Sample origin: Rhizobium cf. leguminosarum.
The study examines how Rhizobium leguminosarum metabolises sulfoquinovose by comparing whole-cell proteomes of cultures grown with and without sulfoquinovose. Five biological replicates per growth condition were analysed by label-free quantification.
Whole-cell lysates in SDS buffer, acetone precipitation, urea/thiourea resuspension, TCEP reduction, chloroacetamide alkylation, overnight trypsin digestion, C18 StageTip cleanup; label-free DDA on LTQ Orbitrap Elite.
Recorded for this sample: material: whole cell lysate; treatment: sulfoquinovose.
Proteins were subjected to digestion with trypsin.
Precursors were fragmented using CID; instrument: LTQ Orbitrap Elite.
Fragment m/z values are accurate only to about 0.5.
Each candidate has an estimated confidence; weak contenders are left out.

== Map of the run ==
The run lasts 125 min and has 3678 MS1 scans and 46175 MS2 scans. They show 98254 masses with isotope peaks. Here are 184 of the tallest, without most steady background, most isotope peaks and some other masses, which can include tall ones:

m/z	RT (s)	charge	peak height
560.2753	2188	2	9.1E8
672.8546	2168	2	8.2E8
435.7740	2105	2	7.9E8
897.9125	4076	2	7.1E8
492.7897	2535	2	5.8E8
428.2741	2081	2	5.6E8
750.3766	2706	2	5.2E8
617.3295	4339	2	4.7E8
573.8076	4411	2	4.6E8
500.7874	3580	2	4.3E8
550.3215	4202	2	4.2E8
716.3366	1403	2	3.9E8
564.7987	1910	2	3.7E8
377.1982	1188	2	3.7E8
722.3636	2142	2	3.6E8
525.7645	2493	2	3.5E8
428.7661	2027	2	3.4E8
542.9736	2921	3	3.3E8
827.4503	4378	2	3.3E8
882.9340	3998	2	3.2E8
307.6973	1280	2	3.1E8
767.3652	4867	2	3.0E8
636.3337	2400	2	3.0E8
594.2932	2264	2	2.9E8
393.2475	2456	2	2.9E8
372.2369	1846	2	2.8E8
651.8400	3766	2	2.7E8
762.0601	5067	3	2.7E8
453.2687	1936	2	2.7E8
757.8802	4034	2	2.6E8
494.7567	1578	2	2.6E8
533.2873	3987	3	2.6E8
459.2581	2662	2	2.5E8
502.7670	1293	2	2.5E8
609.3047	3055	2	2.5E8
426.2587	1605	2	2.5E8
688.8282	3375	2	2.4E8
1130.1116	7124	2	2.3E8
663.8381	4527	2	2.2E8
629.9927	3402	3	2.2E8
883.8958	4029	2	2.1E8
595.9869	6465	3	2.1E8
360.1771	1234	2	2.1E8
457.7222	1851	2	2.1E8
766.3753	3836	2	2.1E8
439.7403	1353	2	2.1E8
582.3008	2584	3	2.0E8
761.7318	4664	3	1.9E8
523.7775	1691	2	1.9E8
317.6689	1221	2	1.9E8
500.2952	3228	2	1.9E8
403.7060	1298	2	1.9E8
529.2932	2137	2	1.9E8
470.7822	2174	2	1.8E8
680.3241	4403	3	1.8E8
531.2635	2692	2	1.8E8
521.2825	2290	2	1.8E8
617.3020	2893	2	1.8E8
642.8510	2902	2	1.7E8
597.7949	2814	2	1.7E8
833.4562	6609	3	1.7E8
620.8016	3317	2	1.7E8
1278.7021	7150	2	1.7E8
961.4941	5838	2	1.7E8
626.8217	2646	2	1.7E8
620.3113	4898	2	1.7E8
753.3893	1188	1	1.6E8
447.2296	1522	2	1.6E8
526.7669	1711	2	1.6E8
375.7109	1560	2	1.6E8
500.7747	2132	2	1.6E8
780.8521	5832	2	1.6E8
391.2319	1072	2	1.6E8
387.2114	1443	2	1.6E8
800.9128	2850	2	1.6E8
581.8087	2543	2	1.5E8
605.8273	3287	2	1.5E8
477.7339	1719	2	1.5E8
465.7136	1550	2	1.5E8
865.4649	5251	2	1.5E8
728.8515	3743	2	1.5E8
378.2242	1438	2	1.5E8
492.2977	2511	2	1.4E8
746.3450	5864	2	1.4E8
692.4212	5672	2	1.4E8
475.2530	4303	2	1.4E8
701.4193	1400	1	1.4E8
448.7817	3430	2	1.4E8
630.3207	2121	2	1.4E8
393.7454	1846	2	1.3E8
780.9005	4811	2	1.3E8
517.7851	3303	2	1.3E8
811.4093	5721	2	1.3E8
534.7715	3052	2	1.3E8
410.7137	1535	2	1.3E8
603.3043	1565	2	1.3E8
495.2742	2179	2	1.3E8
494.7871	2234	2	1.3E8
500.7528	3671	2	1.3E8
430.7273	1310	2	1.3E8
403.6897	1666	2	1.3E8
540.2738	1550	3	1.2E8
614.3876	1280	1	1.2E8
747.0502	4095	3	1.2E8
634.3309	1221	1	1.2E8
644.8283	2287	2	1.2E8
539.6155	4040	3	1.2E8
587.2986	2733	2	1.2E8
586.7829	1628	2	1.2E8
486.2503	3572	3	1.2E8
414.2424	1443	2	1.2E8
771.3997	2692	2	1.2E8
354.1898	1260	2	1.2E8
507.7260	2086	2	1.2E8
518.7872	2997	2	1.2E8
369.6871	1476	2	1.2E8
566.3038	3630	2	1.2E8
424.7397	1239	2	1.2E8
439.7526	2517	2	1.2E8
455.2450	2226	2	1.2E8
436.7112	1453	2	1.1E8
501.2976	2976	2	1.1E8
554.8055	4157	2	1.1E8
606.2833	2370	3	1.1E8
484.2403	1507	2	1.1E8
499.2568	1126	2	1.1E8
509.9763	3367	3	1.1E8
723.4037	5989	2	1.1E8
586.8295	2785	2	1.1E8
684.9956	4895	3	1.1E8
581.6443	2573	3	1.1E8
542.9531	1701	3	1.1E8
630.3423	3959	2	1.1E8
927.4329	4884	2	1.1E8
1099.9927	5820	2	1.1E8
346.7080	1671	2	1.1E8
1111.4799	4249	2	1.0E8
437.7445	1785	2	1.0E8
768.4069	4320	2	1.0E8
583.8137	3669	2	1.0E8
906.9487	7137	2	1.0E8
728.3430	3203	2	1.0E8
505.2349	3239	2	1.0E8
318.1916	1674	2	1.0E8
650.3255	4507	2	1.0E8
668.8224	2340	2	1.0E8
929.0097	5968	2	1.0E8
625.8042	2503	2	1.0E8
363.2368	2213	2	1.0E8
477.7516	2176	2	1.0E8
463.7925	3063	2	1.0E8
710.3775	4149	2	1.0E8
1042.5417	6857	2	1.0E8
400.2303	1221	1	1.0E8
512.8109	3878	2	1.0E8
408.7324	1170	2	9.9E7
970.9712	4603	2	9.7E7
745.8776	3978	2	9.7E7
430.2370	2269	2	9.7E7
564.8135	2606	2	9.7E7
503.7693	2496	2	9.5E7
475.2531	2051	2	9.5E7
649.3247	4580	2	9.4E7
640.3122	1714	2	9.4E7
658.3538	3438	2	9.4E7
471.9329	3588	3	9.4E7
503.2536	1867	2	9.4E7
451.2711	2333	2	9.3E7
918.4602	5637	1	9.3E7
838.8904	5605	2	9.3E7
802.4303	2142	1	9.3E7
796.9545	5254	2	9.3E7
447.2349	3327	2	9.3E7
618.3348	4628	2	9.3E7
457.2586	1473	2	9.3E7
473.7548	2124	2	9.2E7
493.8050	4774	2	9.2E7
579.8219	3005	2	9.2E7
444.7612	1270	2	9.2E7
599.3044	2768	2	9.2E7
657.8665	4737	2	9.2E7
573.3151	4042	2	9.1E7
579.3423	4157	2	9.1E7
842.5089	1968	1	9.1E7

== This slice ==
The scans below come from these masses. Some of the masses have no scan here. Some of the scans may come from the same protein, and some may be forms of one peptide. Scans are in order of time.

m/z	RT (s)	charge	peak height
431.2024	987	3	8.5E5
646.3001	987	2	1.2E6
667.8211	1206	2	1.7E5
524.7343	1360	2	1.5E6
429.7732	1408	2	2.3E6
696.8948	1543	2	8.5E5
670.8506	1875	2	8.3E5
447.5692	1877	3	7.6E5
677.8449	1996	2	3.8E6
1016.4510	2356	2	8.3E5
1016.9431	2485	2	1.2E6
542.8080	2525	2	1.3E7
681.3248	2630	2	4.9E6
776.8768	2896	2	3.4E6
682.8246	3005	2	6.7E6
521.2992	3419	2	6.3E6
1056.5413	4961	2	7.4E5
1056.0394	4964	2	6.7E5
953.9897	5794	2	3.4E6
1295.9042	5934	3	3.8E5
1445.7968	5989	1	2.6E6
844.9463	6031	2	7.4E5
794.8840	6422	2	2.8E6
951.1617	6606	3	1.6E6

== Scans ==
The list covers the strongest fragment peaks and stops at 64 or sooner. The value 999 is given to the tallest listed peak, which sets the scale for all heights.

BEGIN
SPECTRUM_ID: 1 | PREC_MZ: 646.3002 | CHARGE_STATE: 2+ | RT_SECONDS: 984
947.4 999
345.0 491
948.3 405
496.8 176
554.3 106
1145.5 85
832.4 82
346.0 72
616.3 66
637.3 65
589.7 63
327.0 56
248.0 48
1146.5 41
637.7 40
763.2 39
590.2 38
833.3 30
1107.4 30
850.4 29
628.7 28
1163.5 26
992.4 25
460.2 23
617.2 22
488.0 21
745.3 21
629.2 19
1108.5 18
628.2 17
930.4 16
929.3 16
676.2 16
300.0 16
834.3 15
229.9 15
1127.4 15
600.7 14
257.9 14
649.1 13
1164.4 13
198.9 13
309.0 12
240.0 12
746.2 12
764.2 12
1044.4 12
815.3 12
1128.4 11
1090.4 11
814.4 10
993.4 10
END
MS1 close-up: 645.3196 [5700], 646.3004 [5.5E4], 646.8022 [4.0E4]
Ion assignments: 248.0 -> y2 +TK; 345.0 -> y3 +P; 616.3 -> y5 +RD; 745.3 -> y6 +E; 992.4 -> y8 +C(cam)S; 496.8 -> y8 2+; 1107.4 -> y9 +D; 554.3 -> y9 2+; 589.7 -> y10 2+ +A; 676.2 -> b6; 947.4 -> b8 +RD; 1044.4 -> b9 +P; 1145.5 -> b10 +T; 832.4 -> y7 or b7; 637.3 -> prec-H2O 2+; 617.2 -> y5 iso1; 746.2 -> y6 iso1; 948.3 -> b8 iso1; 993.4 -> y8 iso1; 1108.5 -> y9 iso1; 1146.5 -> b10 iso1
Proposed peptide: LADC(cam)SERDPTK (very strong)

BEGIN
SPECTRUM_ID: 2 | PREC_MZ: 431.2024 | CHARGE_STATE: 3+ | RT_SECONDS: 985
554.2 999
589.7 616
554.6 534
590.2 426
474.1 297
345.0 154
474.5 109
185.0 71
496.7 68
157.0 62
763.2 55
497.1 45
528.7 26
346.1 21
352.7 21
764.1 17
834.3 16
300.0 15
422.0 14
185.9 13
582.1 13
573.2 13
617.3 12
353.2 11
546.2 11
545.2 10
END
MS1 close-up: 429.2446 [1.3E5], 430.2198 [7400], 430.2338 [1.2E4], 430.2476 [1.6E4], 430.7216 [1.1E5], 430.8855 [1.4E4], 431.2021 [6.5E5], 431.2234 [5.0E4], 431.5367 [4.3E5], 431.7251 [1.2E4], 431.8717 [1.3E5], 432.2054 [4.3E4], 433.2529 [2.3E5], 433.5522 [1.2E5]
Same neutral mass as scan 1, at another charge and at about the same time. The peaks in common include scan 1's y3, y8 2+, y9 2+ and y10 2+.
Ion assignments: 345.0 -> y3 +PTK; 496.7 -> y8 2+; 554.2 -> y9 2+ +D; 589.7 -> y10 2+ +A; 185.0 -> b2 +LA; 474.1 -> b8 2+; 157.0 -> a2
Proposed peptide: LADC(cam)SERDPTK (very strong)

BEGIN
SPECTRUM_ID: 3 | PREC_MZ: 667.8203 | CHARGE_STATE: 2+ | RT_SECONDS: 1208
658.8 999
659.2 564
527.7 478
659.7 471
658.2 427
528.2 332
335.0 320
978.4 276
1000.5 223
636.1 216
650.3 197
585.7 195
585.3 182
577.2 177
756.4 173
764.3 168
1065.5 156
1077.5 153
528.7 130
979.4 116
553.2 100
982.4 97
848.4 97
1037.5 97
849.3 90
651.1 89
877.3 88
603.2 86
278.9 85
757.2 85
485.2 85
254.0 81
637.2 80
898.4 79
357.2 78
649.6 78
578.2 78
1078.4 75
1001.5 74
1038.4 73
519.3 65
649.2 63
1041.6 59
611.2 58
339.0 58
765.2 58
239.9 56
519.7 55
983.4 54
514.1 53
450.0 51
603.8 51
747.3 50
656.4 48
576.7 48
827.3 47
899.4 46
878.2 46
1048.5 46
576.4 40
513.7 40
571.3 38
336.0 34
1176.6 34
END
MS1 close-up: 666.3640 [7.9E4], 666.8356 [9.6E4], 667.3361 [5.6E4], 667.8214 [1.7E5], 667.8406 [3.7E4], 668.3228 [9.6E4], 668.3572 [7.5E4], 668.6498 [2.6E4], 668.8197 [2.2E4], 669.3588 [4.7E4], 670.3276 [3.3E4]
Ion assignments: 335.0 -> y2 +C(cam)R; 450.0 -> y3 +D; 636.1 -> y5 +GE; 764.3 -> y6 +Q; 877.3 -> y7 +L; 978.4 -> y8 +T; 1077.5 -> y9 +V; 603.2 -> y10 2+ +K; 357.2 -> b3 +EKV; 571.3 -> b5 +TL; 756.4 -> b7 +QG; 1000.5 -> b9 +ED; 747.3 -> y6-NH3; 982.4 -> b9-H2O; 658.8 -> prec-H2O 2+; 637.2 -> y5 iso1; 757.2 -> b7 iso1; 765.2 -> y6 iso1; 878.2 -> y7 iso1; 979.4 -> y8 iso1; 1001.5 -> b9 iso1; 1078.4 -> y9 iso1
Proposed peptide: EKVTLQGEDC(cam)R (very strong)

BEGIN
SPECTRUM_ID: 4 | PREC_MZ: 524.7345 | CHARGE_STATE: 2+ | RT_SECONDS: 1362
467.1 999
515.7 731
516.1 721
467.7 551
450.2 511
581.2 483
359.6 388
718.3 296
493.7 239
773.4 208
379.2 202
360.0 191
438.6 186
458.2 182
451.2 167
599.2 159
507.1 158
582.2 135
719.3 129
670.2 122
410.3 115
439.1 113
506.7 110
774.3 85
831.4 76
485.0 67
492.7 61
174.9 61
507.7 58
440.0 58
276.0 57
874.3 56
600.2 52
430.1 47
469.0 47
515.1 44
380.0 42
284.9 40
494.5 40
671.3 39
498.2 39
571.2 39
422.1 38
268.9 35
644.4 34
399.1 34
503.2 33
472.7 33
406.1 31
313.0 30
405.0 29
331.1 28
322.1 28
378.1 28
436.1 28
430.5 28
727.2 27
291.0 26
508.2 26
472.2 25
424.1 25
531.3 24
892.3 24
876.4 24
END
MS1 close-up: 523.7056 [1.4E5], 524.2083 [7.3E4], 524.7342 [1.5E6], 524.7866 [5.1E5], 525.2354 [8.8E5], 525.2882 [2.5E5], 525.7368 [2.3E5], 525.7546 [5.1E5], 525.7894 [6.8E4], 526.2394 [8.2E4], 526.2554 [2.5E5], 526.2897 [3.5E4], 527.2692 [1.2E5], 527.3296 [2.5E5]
Ion assignments: 322.1 -> y2 +FR; 379.2 -> y3 +G; 450.2 -> y4 +A; 581.2 -> y5 +M; 718.3 -> y6 +H; 359.6 -> y6 2+; 410.3 -> y7 2+ +T; 876.4 -> y8 +G; 438.6 -> y8 2+; 467.1 -> y9 2+ +G; 331.1 -> b4; 599.2 -> b6 +HM; 670.2 -> b7 +A; 727.2 -> b8 +G; 874.3 -> b9 +F; 458.2 -> y9-H2O 2+; 313.0 -> b4-H2O; 571.2 -> a6; 515.7 -> prec-H2O 2+; 380.0 -> y3 iso1; 451.2 -> y4 iso1; 582.2 -> y5 iso1; 600.2 -> b6 iso1; 671.3 -> b7 iso1; 719.3 -> y6 iso1
Proposed peptide: DGGTHMAGFR (very strong)

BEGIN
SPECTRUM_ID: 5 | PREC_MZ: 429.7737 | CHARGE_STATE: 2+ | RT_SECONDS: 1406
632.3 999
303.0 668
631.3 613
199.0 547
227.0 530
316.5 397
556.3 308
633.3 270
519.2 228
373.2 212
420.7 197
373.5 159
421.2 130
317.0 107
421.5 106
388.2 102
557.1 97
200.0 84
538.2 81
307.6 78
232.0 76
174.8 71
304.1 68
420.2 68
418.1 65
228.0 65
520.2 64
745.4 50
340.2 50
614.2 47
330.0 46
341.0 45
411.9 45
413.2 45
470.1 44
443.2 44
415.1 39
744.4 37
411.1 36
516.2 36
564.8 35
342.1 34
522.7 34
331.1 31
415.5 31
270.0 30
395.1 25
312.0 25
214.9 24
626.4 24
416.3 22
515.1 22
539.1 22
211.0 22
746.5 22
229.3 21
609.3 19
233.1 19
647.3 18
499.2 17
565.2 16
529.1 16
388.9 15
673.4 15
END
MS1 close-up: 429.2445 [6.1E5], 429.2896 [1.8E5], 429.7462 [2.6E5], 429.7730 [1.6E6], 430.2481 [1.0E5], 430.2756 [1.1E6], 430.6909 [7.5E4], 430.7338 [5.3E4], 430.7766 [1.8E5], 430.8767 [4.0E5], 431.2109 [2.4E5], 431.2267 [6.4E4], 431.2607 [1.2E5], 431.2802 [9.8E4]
Ion assignments: 303.0 -> y2 +KR; 418.1 -> y3 +D; 519.2 -> y4 +T; 632.3 -> y5 +L; 316.5 -> y5 2+; 745.4 -> y6 +L; 373.2 -> y6 2+; 227.0 -> b2 +IL; 340.2 -> b3 +L; 556.3 -> b5 +TD; 614.2 -> y5-H2O; 538.2 -> b5-H2O; 199.0 -> a2; 420.7 -> prec-H2O 2+; 520.2 -> y4 iso1; 539.1 -> b5-H2O iso1; 557.1 -> b5 iso1; 633.3 -> y5 iso1; 746.5 -> y6 iso1
Proposed peptide: ILLTDKR (strong)

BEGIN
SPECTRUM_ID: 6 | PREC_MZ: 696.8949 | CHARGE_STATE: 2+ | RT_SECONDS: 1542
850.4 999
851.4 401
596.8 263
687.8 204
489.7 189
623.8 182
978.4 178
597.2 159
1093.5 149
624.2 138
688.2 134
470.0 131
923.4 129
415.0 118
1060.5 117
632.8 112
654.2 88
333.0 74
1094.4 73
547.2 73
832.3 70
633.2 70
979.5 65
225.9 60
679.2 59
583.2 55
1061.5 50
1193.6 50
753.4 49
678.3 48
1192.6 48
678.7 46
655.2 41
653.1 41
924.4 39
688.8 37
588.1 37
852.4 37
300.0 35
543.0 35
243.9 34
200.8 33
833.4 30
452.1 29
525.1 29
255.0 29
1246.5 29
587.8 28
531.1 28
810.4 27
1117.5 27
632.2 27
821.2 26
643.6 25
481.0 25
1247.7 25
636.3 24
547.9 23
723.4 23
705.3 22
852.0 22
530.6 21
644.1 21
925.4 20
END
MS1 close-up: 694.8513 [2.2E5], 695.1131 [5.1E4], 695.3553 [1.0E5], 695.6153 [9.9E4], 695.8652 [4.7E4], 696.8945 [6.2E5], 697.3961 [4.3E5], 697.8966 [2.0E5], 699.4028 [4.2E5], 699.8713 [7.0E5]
Ion assignments: 333.0 -> y3 +GEK; 470.0 -> y4 +H; 583.2 -> y5 +I; 654.2 -> y6 +A; 753.4 -> y7 +V; 850.4 -> y8 +P; 978.4 -> y9 +K; 489.7 -> y9 2+; 1093.5 -> y10 +D; 547.2 -> y10 2+; 1192.6 -> y11 +V; 596.8 -> y11 2+; 200.8 -> b2 +SL; 300.0 -> b3 +V; 415.0 -> b4 +D; 543.0 -> b5 +K; 810.4 -> b8 +PVA; 923.4 -> b9 +I; 1060.5 -> b10 +H; 1117.5 -> b11 +G; 1246.5 -> b12 +E; 623.8 -> b12 2+; 452.1 -> y4-H2O; 636.3 -> y6-H2O; 832.3 -> y8-H2O; 525.1 -> b5-H2O; 687.8 -> prec-H2O 2+; 655.2 -> y6 iso1; 833.4 -> y8-H2O iso1; 851.4 -> y8 iso1; 924.4 -> b9 iso1; 979.5 -> y9 iso1; 1061.5 -> b10 iso1; 1094.4 -> y10 iso1; 1247.7 -> b12 iso1
Proposed peptide: SLVDKPVAIHGEK (very strong)

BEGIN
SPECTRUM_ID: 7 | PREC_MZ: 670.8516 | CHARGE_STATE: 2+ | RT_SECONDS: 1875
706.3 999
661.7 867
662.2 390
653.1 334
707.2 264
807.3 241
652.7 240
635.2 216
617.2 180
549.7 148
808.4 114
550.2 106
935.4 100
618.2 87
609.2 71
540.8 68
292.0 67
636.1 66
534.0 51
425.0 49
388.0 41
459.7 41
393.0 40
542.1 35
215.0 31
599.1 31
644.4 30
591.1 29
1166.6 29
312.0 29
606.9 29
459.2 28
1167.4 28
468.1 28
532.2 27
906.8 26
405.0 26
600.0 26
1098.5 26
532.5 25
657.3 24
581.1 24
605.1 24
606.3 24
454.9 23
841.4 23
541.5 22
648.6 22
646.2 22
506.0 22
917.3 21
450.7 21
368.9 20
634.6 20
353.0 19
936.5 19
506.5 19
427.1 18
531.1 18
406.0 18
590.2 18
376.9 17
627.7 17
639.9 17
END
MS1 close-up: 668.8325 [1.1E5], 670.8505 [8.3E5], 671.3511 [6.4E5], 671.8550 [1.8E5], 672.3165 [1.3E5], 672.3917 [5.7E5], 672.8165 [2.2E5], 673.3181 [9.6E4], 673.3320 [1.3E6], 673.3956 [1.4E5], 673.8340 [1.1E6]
Ion assignments: 312.0 -> y2 +HR; 425.0 -> y3 +L; 609.2 -> y5 +PS; 706.3 -> y6 +P; 807.3 -> y7 +T; 935.4 -> y8 +Q; 468.1 -> y8 2+; 1098.5 -> y9 +Y; 549.7 -> y9 2+; 534.0 -> b4; 635.2 -> b5 +T; 1166.6 -> b10; 591.1 -> y5-H2O; 917.3 -> y8-H2O; 388.0 -> b3-H2O; 617.2 -> b5-H2O; 215.0 -> a2; 506.0 -> a4; 661.7 -> prec-H2O 2+; 636.1 -> b5 iso1; 707.2 -> y6 iso1; 808.4 -> y7 iso1; 936.5 -> y8 iso1
Proposed peptide: EIYQTPPSLHR (very strong)

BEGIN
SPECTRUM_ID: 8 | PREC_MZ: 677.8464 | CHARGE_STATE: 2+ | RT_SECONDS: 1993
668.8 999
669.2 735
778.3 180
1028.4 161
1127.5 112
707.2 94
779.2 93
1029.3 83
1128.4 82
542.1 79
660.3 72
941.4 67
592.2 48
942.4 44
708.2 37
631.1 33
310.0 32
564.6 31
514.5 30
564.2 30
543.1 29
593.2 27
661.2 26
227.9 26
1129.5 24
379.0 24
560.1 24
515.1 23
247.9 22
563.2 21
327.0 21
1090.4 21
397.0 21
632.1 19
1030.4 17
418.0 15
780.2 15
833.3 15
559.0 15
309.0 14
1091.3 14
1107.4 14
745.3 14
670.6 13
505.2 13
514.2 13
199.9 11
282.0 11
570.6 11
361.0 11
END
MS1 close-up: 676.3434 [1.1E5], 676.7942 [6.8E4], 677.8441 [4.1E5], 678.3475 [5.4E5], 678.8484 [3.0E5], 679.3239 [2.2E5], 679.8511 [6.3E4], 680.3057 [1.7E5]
Ion assignments: 505.2 -> y5; 592.2 -> y6 +S; 707.2 -> y7 +D; 778.3 -> y8 +A; 941.4 -> y9 +Y; 1028.4 -> y10 +S; 1127.5 -> y11 +V; 564.2 -> y11 2+; 227.9 -> b2 +QV; 327.0 -> b3 +V; 1107.4 -> b11; 310.0 -> b3-NH3; 397.0 -> b4-NH3; 560.1 -> b5-NH3; 631.1 -> b6-NH3; 745.3 -> b7-H2O; 833.3 -> b8-NH3; 1090.4 -> b11-NH3; 668.8 -> prec-H2O 2+; 708.2 -> y7 iso1; 779.2 -> y8 iso1; 942.4 -> y9 iso1; 1029.3 -> y10 iso1; 1091.3 -> b11-NH3 iso1; 1128.4 -> y11 iso1
Proposed peptide: QVVSYADSSGITK (very strong)

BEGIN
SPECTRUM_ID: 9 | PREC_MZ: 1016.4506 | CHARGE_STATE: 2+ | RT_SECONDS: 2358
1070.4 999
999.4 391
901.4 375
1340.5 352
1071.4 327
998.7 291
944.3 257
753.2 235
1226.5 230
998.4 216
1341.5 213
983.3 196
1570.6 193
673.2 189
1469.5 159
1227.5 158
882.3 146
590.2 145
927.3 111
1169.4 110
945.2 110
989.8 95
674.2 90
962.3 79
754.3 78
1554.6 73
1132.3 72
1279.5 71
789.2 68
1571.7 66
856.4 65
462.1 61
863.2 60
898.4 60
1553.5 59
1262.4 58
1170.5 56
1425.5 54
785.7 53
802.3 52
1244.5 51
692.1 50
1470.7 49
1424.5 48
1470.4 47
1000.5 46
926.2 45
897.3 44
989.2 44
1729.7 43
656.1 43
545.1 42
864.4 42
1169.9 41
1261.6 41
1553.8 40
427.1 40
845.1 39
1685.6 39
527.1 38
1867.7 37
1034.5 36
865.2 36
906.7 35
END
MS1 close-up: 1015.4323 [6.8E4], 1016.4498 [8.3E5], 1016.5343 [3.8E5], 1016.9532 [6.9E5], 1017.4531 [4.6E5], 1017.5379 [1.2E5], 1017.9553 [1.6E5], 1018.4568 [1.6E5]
Ion assignments: 590.2 -> y6; 753.2 -> y7 +Y; 882.3 -> y8 +E; 983.3 -> y9 +T; 1070.4 -> y10 +S; 1169.4 -> y11 +V; 1226.5 -> y12 +G; 1340.5 -> y13 +N; 1469.5 -> y14 +E; 1570.6 -> y15 +T; 692.1 -> b7; 863.2 -> b9 +NG; 962.3 -> b10 +V; 1279.5 -> b13 +STE; 1685.6 -> b17; 545.1 -> b6-H2O; 789.2 -> b8-NH3; 845.1 -> b9-H2O; 944.3 -> b10-H2O; 1132.3 -> b12-H2O; 1262.4 -> b13-NH3; 1424.5 -> b14-H2O; 1425.5 -> b14-NH3; 1867.7 -> b19-H2O; 754.3 -> y7 iso1; 945.2 -> b10-H2O iso1; 1071.4 -> y10 iso1; 1227.5 -> y12 iso1; 1341.5 -> y13 iso1; 1470.4 -> y14 iso1; 1571.7 -> y15 iso1
Proposed peptide: SDTSATENGVSTEYGADSIK (very strong)

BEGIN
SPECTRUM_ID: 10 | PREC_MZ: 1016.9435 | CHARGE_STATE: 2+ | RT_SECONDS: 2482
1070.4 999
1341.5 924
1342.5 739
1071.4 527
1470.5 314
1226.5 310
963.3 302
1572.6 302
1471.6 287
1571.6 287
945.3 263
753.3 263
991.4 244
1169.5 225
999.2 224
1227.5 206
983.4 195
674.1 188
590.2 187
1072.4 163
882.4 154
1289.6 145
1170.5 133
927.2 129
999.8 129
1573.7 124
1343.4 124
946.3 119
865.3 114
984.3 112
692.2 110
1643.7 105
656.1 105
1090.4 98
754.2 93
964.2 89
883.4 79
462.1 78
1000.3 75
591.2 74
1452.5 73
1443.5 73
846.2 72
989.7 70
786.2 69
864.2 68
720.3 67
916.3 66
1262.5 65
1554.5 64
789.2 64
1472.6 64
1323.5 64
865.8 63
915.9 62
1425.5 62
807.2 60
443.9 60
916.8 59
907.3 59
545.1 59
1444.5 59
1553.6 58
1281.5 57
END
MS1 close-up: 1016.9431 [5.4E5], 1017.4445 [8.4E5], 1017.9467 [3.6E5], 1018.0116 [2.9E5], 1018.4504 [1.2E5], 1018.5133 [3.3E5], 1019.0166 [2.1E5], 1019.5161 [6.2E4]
Relative to scan 9, the neutral mass is about 0.99 Da heavier. Shared peaks include that scan's b7, y6, y7, y8, y9, y10, y11 and y12.
Ion assignments: 590.2 -> y6; 753.3 -> y7 +Y; 882.4 -> y8 +E; 983.4 -> y9 +T; 1070.4 -> y10 +S; 1169.5 -> y11 +V; 1226.5 -> y12 +G; 1341.5 -> y13 +N(deam); 1470.5 -> y14 +E; 786.2 -> y15 2+ +T; 915.9 -> y18 2+ +TSA; 692.2 -> b7; 807.2 -> b8 +N(deam); 864.2 -> b9 +G; 963.3 -> b10 +V; 1443.5 -> b14; 1323.5 -> y13-H2O; 1452.5 -> y14-H2O; 545.1 -> b6-H2O; 674.1 -> b7-H2O; 789.2 -> b8-H2O; 846.2 -> b9-H2O; 945.3 -> b10-H2O; 1262.5 -> b13-H2O; 1425.5 -> b14-H2O; 865.3 -> y8-NH3 or y17 2+; 1571.6 -> y15 or b16; 591.2 -> y6 iso1; 754.2 -> y7 iso1; 883.4 -> y8 iso1; 946.3 -> b10-H2O iso1; 964.2 -> b10 iso1; 984.3 -> y9 iso1; 1071.4 -> y10 iso1; 1170.5 -> y11 iso1; 1227.5 -> y12 iso1; 1342.5 -> y13 iso1; 1444.5 -> b14 iso1; 1471.6 -> y14 iso1
Proposed peptide: SDTSATEN(deam)GVSTEYGADSIK (very strong)

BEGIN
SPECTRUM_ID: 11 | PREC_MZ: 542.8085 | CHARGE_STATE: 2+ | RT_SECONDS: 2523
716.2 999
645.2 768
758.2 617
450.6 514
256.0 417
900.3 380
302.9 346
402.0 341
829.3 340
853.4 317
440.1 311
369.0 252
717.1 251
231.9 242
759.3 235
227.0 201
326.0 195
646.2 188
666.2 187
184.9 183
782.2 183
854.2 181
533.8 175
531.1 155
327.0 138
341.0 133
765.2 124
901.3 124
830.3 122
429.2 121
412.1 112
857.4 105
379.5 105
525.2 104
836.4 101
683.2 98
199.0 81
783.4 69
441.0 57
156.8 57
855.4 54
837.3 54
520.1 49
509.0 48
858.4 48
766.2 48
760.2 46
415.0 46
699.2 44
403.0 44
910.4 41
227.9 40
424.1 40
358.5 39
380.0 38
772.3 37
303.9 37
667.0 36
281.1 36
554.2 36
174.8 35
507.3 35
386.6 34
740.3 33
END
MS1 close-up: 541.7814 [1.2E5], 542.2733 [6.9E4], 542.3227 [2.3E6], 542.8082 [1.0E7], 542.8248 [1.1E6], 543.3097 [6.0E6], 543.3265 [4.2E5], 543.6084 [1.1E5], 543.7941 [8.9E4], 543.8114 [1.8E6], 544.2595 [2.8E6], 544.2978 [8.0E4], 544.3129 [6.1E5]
Ion assignments: 174.8 -> y1 +R; 231.9 -> y2 +G; 302.9 -> y3 +A; 402.0 -> y4 +V; 531.1 -> y5 +E; 645.2 -> y6 +N; 716.2 -> y7 +A; 829.3 -> y8 +L; 415.0 -> y8 2+; 900.3 -> y9 +A; 450.6 -> y9 2+; 507.3 -> y10 2+ +L; 184.9 -> b2 +AL; 256.0 -> b3 +A; 369.0 -> b4 +L; 440.1 -> b5 +A; 554.2 -> b6 +N; 683.2 -> b7 +E; 782.2 -> b8 +V; 853.4 -> b9 +A; 910.4 -> b10 +G; 699.2 -> y7-NH3; 666.2 -> b7-NH3; 765.2 -> b8-NH3; 836.4 -> b9-NH3; 341.0 -> a4; 412.1 -> a5; 533.8 -> prec-H2O 2+; 403.0 -> y4 iso1; 441.0 -> b5 iso1; 646.2 -> y6 iso1; 667.0 -> b7-NH3 iso1; 717.1 -> y7 iso1; 766.2 -> b8-NH3 iso1; 783.4 -> b8 iso1; 830.3 -> y8 iso1; 837.3 -> b9-NH3 iso1; 854.2 -> b9 iso1; 901.3 -> y9 iso1
Proposed peptide: ALALANEVAGR (very strong)

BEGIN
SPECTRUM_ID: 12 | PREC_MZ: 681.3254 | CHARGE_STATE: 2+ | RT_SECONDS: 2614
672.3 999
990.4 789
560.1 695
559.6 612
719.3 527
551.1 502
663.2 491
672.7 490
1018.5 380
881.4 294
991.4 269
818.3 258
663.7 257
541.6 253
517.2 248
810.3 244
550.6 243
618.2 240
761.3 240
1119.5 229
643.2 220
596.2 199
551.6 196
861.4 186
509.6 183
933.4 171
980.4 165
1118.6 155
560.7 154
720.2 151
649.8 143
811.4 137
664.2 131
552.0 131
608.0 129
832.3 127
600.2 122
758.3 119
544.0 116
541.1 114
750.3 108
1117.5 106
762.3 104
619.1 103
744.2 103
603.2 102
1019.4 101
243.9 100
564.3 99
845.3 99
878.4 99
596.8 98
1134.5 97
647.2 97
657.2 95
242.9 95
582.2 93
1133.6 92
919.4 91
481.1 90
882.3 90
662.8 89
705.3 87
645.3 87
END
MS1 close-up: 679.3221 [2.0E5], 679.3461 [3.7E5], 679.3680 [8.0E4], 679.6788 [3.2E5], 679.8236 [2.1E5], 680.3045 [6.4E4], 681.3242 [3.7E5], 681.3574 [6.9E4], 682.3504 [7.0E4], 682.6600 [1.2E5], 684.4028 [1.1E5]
Ion assignments: 517.2 -> y5; 618.2 -> y6 +T; 719.3 -> y7 +T; 818.3 -> y8 +V; 933.4 -> y9 +D; 990.4 -> y10 +G; 560.1 -> y11 2+ +Q; 243.9 -> b2 +GW; 643.2 -> b6; 744.2 -> b7 +T; 845.3 -> b8 +T; 600.2 -> y6-H2O; 672.3 -> prec-H2O 2+; 619.1 -> y6 iso1; 720.2 -> y7 iso1; 991.4 -> y10 iso1
Proposed peptide: GWQGDVTTDGGLR (very strong)

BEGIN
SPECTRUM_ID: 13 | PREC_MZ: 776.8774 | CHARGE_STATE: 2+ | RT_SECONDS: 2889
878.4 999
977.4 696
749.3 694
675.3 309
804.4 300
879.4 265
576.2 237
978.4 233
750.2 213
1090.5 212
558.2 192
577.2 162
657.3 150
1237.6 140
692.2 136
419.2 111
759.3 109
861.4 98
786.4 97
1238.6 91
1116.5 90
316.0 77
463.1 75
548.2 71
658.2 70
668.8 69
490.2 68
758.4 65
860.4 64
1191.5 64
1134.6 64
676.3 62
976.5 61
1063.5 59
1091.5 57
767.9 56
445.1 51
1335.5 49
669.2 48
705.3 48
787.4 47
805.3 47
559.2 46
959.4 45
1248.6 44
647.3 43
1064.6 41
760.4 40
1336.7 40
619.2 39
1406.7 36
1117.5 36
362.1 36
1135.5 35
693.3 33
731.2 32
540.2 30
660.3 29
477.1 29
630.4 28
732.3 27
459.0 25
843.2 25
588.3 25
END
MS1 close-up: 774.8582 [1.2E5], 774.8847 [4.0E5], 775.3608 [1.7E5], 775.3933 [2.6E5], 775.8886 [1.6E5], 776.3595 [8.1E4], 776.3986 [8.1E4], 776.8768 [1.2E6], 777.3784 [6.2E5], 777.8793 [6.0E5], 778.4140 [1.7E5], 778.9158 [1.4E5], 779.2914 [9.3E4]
Ion assignments: 362.1 -> y4; 419.2 -> y5 +G; 490.2 -> y6 +A; 577.2 -> y7 +S; 692.2 -> y8 +D; 749.3 -> y9 +G; 878.4 -> y10 +E; 977.4 -> y11 +V; 1090.5 -> y12 +L; 1237.6 -> y13 +F; 668.8 -> y14 2+ +V; 316.0 -> b3 +SEV; 463.1 -> b4 +F; 576.2 -> b5 +L; 675.3 -> b6 +V; 804.4 -> b7 +E; 861.4 -> b8 +G; 976.5 -> b9 +D; 1063.5 -> b10 +S; 1134.6 -> b11 +A; 1191.5 -> b12 +G; 1248.6 -> b13 +G; 1335.5 -> b14 +S; 1406.7 -> b15 +A; 731.2 -> y9-H2O; 860.4 -> y10-H2O; 445.1 -> b4-H2O; 558.2 -> b5-H2O; 657.3 -> b6-H2O; 786.4 -> b7-H2O; 1116.5 -> b11-H2O; 548.2 -> a5; 647.3 -> a6; 767.9 -> prec-H2O 2+; 658.2 -> b6-H2O iso1; 676.3 -> b6 iso1; 693.3 -> y8 iso1; 750.2 -> y9 iso1; 805.3 -> b7 iso1; 879.4 -> y10 iso1; 978.4 -> y11 iso1; 1064.6 -> b10 iso1; 1091.5 -> y12 iso1; 1117.5 -> b11-H2O iso1; 1135.5 -> b11 iso1; 1238.6 -> y13 iso1
Proposed peptide: SEVFLVEGDSAGGSAK (very strong)

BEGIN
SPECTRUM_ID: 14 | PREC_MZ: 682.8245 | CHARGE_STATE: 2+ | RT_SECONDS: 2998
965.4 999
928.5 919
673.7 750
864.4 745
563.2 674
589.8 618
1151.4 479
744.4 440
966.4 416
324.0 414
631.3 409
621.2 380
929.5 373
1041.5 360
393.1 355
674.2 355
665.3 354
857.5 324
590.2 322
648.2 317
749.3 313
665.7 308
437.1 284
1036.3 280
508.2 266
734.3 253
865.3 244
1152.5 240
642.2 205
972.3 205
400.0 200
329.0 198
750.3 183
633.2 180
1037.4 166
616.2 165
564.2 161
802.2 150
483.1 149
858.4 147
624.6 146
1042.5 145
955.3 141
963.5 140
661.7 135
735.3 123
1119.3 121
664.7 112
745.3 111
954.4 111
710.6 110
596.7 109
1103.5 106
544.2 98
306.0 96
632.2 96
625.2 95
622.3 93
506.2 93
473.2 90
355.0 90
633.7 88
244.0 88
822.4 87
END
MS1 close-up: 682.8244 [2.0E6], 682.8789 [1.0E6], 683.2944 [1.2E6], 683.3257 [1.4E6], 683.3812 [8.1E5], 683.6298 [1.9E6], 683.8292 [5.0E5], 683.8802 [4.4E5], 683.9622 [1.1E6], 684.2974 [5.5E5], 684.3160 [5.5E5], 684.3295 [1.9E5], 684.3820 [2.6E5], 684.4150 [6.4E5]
Ion assignments: 393.1 -> y3 +FAR; 506.2 -> y4 +L; 563.2 -> y5 +G; 749.3 -> y7 +AD; 864.4 -> y8 +D; 965.4 -> y9 +T; 1036.3 -> y10 +A; 1151.4 -> y11 +D; 633.2 -> y12 2+ +N; 329.0 -> b3 +VND; 400.0 -> b4 +A; 616.2 -> b6 +TD; 802.2 -> b8 +AD; 972.3 -> b10 +GL; 1119.3 -> b11 +F; 483.1 -> b5-H2O; 954.4 -> b10-H2O; 955.3 -> b10-NH3; 473.2 -> a5; 673.7 -> prec-H2O 2+; 564.2 -> y5 iso1; 750.3 -> y7 iso1; 865.3 -> y8 iso1; 966.4 -> y9 iso1; 1037.4 -> y10 iso1; 1152.5 -> y11 iso1
Proposed peptide: VNDATDADGLFAR (very strong)

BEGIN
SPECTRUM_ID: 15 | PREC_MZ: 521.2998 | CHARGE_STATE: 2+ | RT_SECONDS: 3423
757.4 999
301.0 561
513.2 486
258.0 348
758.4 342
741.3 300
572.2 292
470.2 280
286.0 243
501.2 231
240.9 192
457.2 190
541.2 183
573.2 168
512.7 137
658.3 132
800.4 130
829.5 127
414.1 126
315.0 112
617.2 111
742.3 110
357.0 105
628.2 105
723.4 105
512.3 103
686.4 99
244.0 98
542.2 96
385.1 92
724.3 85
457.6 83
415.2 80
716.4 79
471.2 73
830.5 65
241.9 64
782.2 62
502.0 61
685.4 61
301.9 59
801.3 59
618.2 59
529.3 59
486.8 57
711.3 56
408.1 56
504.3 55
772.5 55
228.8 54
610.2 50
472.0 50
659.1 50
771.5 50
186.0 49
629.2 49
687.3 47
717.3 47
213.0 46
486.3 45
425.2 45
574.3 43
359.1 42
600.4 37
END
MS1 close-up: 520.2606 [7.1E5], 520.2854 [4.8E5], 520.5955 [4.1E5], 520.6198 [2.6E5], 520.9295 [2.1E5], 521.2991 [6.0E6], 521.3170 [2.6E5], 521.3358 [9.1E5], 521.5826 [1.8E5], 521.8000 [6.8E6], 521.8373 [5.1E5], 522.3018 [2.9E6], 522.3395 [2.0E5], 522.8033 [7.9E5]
Ion assignments: 301.0 -> y3 +PGK; 414.1 -> y4 +L; 501.2 -> y5 +S; 572.2 -> y6 +A; 685.4 -> y7 +I; 800.4 -> y8 +D; 457.2 -> y9 2+ +L; 357.0 -> b4; 470.2 -> b5 +I; 541.2 -> b6 +A; 628.2 -> b7 +S; 741.3 -> b8 +L; 186.0 -> y2-H2O; 782.2 -> y8-H2O; 610.2 -> b7-H2O; 723.4 -> b8-H2O; 512.3 -> prec-H2O 2+; 471.2 -> b5 iso1; 502.0 -> y5 iso1; 629.2 -> b7 iso1; 742.3 -> b8 iso1; 801.3 -> y8 iso1
Proposed peptide: GALDIASLPGK (very strong)

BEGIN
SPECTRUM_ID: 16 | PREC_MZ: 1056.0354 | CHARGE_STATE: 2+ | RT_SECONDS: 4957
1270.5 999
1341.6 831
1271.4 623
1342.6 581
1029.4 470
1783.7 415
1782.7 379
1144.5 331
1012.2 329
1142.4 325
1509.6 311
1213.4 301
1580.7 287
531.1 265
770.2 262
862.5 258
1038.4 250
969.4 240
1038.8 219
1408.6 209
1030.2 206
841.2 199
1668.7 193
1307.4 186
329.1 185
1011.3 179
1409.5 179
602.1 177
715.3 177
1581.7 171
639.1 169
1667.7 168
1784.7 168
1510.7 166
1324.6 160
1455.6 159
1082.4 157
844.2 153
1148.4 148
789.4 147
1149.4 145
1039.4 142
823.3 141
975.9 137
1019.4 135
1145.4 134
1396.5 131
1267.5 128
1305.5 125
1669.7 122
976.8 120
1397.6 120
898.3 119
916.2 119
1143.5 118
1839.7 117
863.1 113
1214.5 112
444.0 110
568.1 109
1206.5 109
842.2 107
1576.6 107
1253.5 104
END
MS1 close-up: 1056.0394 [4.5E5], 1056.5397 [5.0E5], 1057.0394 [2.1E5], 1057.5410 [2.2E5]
Ion assignments: 329.1 -> y3 +PGR; 444.0 -> y4 +D; 531.1 -> y5 +S; 602.1 -> y6 +A; 715.3 -> y7 +L; 844.2 -> y8 +E; 1029.4 -> y10 +NA; 1142.4 -> y11 +L; 1213.4 -> y12 +A; 1270.5 -> y13 +G; 1341.6 -> y14 +A; 1012.2 -> y21 2+; 770.2 -> b8; 841.2 -> b9 +A; 969.4 -> b11 +GA; 1082.4 -> b12 +L; 1267.5 -> b14 +NA; 1396.5 -> b15 +E; 1509.6 -> b16 +L; 1580.7 -> b17 +A; 1667.7 -> b18 +S; 1782.7 -> b19 +D; 1011.3 -> y10-H2O; 1253.5 -> y13-NH3; 1324.6 -> y14-NH3; 568.1 -> b6-H2O; 639.1 -> b7-H2O; 823.3 -> b9-H2O; 898.3 -> b10 or y9-NH3; 842.2 -> b9 iso1; 1143.5 -> y11 iso1; 1214.5 -> y12 iso1; 1271.4 -> y13 iso1; 1342.6 -> y14 iso1; 1397.6 -> b15 iso1; 1510.7 -> b16 iso1; 1581.7 -> b17 iso1; 1668.7 -> b18 iso1; 1783.7 -> b19 iso1
Proposed peptide: SAVEQAAIAGALNAELASDPGR (very strong)

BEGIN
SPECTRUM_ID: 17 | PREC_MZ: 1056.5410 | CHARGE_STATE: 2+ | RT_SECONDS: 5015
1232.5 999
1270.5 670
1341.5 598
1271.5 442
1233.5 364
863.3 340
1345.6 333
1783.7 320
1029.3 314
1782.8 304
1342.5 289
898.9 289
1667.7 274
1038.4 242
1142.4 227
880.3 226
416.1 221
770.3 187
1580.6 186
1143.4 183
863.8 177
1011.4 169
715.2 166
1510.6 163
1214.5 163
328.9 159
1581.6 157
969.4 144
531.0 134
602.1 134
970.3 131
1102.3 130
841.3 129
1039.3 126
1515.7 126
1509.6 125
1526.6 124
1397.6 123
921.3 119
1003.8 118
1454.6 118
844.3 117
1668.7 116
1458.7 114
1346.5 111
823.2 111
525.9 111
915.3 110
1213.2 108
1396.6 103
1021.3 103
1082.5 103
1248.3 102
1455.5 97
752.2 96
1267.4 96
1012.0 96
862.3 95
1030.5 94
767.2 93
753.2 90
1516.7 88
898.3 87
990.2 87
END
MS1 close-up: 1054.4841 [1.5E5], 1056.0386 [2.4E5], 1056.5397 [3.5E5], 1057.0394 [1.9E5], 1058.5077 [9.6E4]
Ion assignments: 328.9 -> y3 +PGR; 531.0 -> y5 +SD; 602.1 -> y6 +A; 715.2 -> y7 +L; 844.3 -> y8 +E; 915.3 -> y9 +A; 1029.3 -> y10 +N; 1142.4 -> y11 +L; 1270.5 -> y13 +GA; 1341.5 -> y14 +A; 1454.6 -> y15 +I; 863.3 -> y18 2+ +QAA; 770.3 -> b8; 841.3 -> b9 +A; 898.3 -> b10 +G; 969.4 -> b11 +A; 1082.5 -> b12 +L; 1267.4 -> b14 +NA; 1396.6 -> b15 +E; 1509.6 -> b16 +L; 1580.6 -> b17 +A; 1667.7 -> b18 +S; 1782.8 -> b19 +D; 1011.4 -> y10-H2O; 752.2 -> b8-H2O; 823.2 -> b9-H2O; 880.3 -> b10-H2O; 1030.5 -> y10 iso1; 1143.4 -> y11 iso1; 1271.5 -> y13 iso1; 1342.5 -> y14 iso1; 1455.5 -> y15 iso1; 1581.6 -> b17 iso1; 1668.7 -> b18 iso1; 1783.7 -> b19 iso1
Proposed peptide: SAVEQAAIAGALNAELASDPGR as its M+1 isotope (very strong)

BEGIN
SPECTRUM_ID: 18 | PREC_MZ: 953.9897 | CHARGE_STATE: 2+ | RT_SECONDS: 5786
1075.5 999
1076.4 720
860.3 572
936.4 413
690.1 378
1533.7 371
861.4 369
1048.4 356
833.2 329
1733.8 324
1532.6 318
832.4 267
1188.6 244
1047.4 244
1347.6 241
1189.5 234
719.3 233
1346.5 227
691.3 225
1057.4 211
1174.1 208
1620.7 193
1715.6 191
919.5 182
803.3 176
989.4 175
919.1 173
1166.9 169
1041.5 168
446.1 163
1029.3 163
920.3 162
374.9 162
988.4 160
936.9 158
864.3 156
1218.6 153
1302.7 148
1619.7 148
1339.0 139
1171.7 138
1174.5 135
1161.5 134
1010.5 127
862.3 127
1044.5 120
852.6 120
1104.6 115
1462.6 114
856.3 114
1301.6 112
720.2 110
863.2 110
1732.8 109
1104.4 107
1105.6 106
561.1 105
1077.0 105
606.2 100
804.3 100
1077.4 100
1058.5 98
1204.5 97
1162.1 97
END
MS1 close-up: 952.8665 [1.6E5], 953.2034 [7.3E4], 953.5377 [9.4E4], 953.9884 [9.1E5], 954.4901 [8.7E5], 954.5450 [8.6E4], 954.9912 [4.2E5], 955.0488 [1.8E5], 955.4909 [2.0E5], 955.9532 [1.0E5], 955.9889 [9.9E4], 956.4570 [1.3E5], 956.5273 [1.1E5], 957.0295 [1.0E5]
Ion assignments: 446.1 -> y4; 690.1 -> y6 +ED; 803.3 -> y7 +L; 860.3 -> y8 +G; 988.4 -> y9 +Q; 1075.5 -> y10 +S; 1188.6 -> y11 +I; 1301.6 -> y12 +L; 606.2 -> b5; 719.3 -> b6 +L; 832.4 -> b7 +I; 919.5 -> b8 +S; 1047.4 -> b9 +Q; 1104.4 -> b10 +G; 1346.5 -> b12 +LE; 1532.6 -> b14 +DA; 1619.7 -> b15 +S; 1732.8 -> b16 +L; 720.2 -> b6 iso1; 861.4 -> y8 iso1; 1076.4 -> y10 iso1; 1347.6 -> b12 iso1; 1533.7 -> b14 iso1
Proposed peptide: ALEEYLISQGLEDASLR (very strong)

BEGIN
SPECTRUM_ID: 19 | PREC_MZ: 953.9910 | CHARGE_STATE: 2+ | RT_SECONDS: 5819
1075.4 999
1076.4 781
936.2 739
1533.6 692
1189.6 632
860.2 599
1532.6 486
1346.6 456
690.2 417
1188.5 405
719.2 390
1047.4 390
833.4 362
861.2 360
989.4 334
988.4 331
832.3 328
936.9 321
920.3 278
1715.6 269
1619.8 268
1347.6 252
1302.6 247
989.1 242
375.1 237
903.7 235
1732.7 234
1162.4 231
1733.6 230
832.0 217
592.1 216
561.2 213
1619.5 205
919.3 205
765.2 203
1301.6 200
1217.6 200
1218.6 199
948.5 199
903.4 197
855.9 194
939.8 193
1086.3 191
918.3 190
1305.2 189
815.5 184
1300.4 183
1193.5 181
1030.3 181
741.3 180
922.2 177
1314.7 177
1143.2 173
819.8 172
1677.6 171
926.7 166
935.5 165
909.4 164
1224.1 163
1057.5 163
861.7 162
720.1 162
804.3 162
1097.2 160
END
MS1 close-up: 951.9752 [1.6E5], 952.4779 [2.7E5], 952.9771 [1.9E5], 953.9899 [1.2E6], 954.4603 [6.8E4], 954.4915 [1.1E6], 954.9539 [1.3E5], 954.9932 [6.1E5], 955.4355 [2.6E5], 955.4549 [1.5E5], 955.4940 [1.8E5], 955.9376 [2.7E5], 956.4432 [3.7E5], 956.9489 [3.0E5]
Same precursor as scan 18. Shared peaks include scan 18's b15, b16, y6, y8, y9, y10, y11 and y12.
Ion assignments: 375.1 -> y3 +SLR; 561.2 -> y5 +DA; 690.2 -> y6 +E; 860.2 -> y8 +GL; 988.4 -> y9 +Q; 1075.4 -> y10 +S; 1188.5 -> y11 +I; 1301.6 -> y12 +L; 918.3 -> y16 2+; 719.2 -> b6; 832.3 -> b7 +I; 919.3 -> b8 +S; 1047.4 -> b9 +Q; 1217.6 -> b11 +GL; 1346.6 -> b12 +E; 1532.6 -> b14 +DA; 1619.8 -> b15 +S; 1732.7 -> b16 +L; 1057.5 -> y10-H2O; 909.4 -> y16-H2O 2+; 1030.3 -> b9-NH3; 1086.3 -> b10-H2O; 804.3 -> a7; 720.1 -> b6 iso1; 861.2 -> y8 iso1; 1076.4 -> y10 iso1; 1347.6 -> b12 iso1; 1733.6 -> b16 iso1
Proposed peptide: ALEEYLISQGLEDASLR (very strong)

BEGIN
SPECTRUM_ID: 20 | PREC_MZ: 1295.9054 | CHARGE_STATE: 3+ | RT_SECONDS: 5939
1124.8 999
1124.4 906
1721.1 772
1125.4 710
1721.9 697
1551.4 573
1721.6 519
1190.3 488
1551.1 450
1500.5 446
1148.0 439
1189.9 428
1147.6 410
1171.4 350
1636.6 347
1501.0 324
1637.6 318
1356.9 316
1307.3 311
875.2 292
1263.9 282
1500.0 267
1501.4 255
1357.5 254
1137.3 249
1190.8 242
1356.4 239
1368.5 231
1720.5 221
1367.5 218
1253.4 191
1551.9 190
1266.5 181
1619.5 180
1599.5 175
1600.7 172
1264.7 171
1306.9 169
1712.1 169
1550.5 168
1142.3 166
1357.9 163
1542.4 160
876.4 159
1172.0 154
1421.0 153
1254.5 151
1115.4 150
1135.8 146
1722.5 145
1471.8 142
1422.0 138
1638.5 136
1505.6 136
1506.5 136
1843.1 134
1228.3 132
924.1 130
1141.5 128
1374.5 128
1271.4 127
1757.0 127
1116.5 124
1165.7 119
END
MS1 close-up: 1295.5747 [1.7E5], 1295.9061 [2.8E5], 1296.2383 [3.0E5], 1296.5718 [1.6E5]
Ion assignments: 875.2 -> y7; 1137.3 -> y9 +FD; 1266.5 -> y10 +E; 1367.5 -> y11 +T; 1599.5 -> y13 +TM; 1124.8 -> y19 2+; 1190.3 -> y20 2+ +M; 1263.9 -> y21 2+ +F; 1307.3 -> y22 2+ +S; 1356.9 -> y23 2+ +V; 1421.0 -> y24 2+ +E; 1471.8 -> y25 2+ +T; 1500.5 -> y26 2+ +G; 1551.1 -> y27 2+ +T; 1721.1 -> y30 2+ +PNE; 1147.6 -> y30 3+; 1171.4 -> y31 3+ +A; 1271.4 -> b13; 1505.6 -> b15 +SF; 1636.6 -> b16 +M; 1374.5 -> b26 2+; 1253.4 -> b13-H2O; 1619.5 -> b16-NH3; 1115.4 -> y19-H2O 2+ or y29 3+; 876.4 -> y7 iso1; 1254.5 -> b13-H2O iso1; 1368.5 -> y11 iso1; 1506.5 -> b15 iso1; 1637.6 -> b16 iso1
Proposed peptide: VTGDAPNETGTEVSFMPSTDTFTMTEFDYGTLEHR as its M+2 isotope (strong) or VTGDAPN(deam)ETGTEVSFMPSTDTFTMTEFDYGTLEHR as its M+1 isotope (very weak)
A deamidated peptide is hard to tell from a heavier isotope of the unmodified one.

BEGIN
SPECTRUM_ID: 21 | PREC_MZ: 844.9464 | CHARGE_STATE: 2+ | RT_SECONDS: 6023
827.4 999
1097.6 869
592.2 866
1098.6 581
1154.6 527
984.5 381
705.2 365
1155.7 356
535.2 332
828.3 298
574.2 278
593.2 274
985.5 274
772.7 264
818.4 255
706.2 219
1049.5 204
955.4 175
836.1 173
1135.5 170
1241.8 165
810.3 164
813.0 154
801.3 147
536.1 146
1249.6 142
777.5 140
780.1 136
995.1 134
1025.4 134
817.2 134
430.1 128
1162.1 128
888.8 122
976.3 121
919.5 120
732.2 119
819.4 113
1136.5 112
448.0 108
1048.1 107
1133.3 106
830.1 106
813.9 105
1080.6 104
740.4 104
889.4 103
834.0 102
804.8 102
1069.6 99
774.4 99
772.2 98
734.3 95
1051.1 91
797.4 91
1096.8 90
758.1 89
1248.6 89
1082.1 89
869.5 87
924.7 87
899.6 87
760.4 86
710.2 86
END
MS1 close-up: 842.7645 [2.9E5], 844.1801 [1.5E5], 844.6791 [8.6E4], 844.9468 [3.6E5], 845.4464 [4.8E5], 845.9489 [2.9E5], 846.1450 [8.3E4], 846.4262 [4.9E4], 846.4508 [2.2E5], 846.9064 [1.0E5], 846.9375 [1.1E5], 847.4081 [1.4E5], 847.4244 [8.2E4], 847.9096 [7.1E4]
Ion assignments: 448.0 -> y4; 535.2 -> y5 +S; 592.2 -> y6 +G; 705.2 -> y7 +I; 818.4 -> y8 +L; 889.4 -> y9 +A; 1135.5 -> y11 +DM; 1248.6 -> y12 +L; 984.5 -> b9; 1097.6 -> b10 +I; 1154.6 -> b11 +G; 1241.8 -> b12 +S; 430.1 -> y4-H2O; 574.2 -> y6-H2O; 801.3 -> y8-NH3; 836.1 -> prec-H2O 2+; 536.1 -> y5 iso1; 593.2 -> y6 iso1; 706.2 -> y7 iso1; 819.4 -> y8 iso1; 985.5 -> b9 iso1; 1098.6 -> b10 iso1; 1136.5 -> y11 iso1; 1155.7 -> b11 iso1
Proposed peptide: EIVVLDMALIGSSDAR (weak) or ELVVLDMALIGSSDAR (weak)
The I/L forms fit the peaks equally well.

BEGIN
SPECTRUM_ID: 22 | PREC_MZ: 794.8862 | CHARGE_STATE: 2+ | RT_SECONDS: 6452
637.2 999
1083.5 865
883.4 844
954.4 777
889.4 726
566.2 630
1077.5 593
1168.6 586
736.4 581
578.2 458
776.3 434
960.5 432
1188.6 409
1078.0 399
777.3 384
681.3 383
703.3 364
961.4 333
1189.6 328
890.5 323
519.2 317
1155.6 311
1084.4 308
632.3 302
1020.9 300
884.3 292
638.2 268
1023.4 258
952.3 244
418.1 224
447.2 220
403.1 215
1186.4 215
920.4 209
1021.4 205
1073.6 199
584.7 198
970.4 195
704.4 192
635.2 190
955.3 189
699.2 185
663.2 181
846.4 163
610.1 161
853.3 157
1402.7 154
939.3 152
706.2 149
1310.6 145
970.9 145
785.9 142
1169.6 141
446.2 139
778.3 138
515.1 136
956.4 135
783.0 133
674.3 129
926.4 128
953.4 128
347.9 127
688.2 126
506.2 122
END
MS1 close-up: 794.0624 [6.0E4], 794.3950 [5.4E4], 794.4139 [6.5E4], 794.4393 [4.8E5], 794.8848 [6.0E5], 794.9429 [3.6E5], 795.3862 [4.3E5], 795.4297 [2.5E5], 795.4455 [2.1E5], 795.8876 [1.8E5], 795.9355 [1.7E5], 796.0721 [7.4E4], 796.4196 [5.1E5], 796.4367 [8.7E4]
Ion assignments: 403.1 -> y3 +LDR; 566.2 -> y4 +Y; 637.2 -> y5 +A; 736.4 -> y6 +V; 883.4 -> y7 +F; 954.4 -> y8 +A; 1083.5 -> y9 +E; 1310.6 -> y12 +GGL; 506.2 -> b5; 635.2 -> b6 +E; 706.2 -> b7 +A; 853.3 -> b8 +F; 952.3 -> b9 +V; 1023.4 -> b10 +A; 1186.4 -> b11 +Y; 688.2 -> b7-H2O; 785.9 -> prec-H2O 2+; 638.2 -> y5 iso1; 884.3 -> y7 iso1; 953.4 -> b9 iso1; 955.3 -> y8 iso1; 1084.4 -> y9 iso1
Proposed peptide: YDGGLEAFVAYLDR (very strong)

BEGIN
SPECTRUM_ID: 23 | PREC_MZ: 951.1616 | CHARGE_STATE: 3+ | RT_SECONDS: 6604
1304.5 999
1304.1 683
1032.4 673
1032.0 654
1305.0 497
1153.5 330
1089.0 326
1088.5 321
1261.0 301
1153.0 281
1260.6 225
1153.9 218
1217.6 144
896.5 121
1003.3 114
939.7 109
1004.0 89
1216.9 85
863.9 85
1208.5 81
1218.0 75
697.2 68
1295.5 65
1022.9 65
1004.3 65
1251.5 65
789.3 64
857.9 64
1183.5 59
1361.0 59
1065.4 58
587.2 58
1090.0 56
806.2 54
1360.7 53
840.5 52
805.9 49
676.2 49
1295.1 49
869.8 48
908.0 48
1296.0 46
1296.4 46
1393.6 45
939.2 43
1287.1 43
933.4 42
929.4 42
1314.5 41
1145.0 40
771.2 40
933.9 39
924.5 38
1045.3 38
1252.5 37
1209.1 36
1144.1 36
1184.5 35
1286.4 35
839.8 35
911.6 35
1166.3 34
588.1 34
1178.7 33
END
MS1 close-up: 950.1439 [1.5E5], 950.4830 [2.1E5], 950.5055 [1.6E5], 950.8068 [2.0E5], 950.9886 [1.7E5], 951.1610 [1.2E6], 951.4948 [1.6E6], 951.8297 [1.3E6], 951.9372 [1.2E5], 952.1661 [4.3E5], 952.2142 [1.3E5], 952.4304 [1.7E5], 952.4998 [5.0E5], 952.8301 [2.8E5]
Ion assignments: 1178.7 -> y10; 1393.6 -> y13 +GTG; 896.5 -> y17 2+; 1003.3 -> y19 2+ +TL; 1032.4 -> y20 2+ +G; 1089.0 -> y21 2+ +I; 1153.5 -> y22 2+ +E; 1216.9 -> y23 2+ +Q; 1261.0 -> y24 2+ +S; 1304.5 -> y25 2+ +S; 1360.7 -> y26 2+ +L; 676.2 -> b6; 863.9 -> y25-H2O 3+; 1208.5 -> y23-H2O 2+ or y23-NH3 2+
Proposed peptide: MLSSQEIGTLITALGTGIGKDEFNVEK (very strong)

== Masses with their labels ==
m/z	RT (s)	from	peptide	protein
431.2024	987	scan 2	LADC(cam)SERDPTK	gyrB
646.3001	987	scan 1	LADC(cam)SERDPTK	gyrB
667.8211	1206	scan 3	EKVTLQGEDC(cam)R	gyrB
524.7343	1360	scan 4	DGGTHMAGFR	gyrB
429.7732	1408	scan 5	ILLTDKR	gyrB
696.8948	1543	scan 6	SLVDKPVAIHGEK	gyrB
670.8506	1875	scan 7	EIYQTPPSLHR	gyrB
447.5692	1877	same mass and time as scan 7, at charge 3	EIYQTPPSLHR	gyrB
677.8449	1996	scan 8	QVVSYADSSGITK	gyrB
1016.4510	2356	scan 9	SDTSATENGVSTEYGADSIK	gyrB
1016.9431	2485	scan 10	SDTSATEN(deam)GVSTEYGADSIK	gyrB
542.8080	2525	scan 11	ALALANEVAGR	gyrB
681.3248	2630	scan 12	GWQGDVTTDGGLR	gyrB
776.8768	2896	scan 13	SEVFLVEGDSAGGSAK	gyrB
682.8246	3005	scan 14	VNDATDADGLFAR	gyrB
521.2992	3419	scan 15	GALDIASLPGK	gyrB
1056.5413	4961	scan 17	SAVEQAAIAGALNAELASDPGR as its M+1 isotope	gyrB
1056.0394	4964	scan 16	SAVEQAAIAGALNAELASDPGR	gyrB
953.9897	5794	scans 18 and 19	ALEEYLISQGLEDASLR	gyrB
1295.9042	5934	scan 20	VTGDAPNETGTEVSFMPSTDTFTMTEFDYGTLEHR as its M+2 isotope	gyrB
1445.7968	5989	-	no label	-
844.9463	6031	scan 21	EIVVLDMALIGSSDAR (I or L uncertain)	gyrB
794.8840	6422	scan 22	YDGGLEAFVAYLDR	gyrB
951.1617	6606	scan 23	MLSSQEIGTLITALGTGIGKDEFNVEK	gyrB

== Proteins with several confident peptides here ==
- Scans 1, 2, 3, 4, 5, 6, 7, 8, 9, 10, 11, 12, 13, 14, 15, 16, 17, 18, 19, 20, 21, 22 and 23: 19 peptides of DNA gyrase subunit B (gyrB, A0A7Y2W3Z4, Rhizobium laguerreae). These scans cover residues 2-21, 166-200, 213-219, 230-243, 247-259, 289-298, 304-316, 318-328, 408-445, 473-499, 563-579, 615-647, 658-670, 680-695, 706-716 and 774-786 of its 811 residues.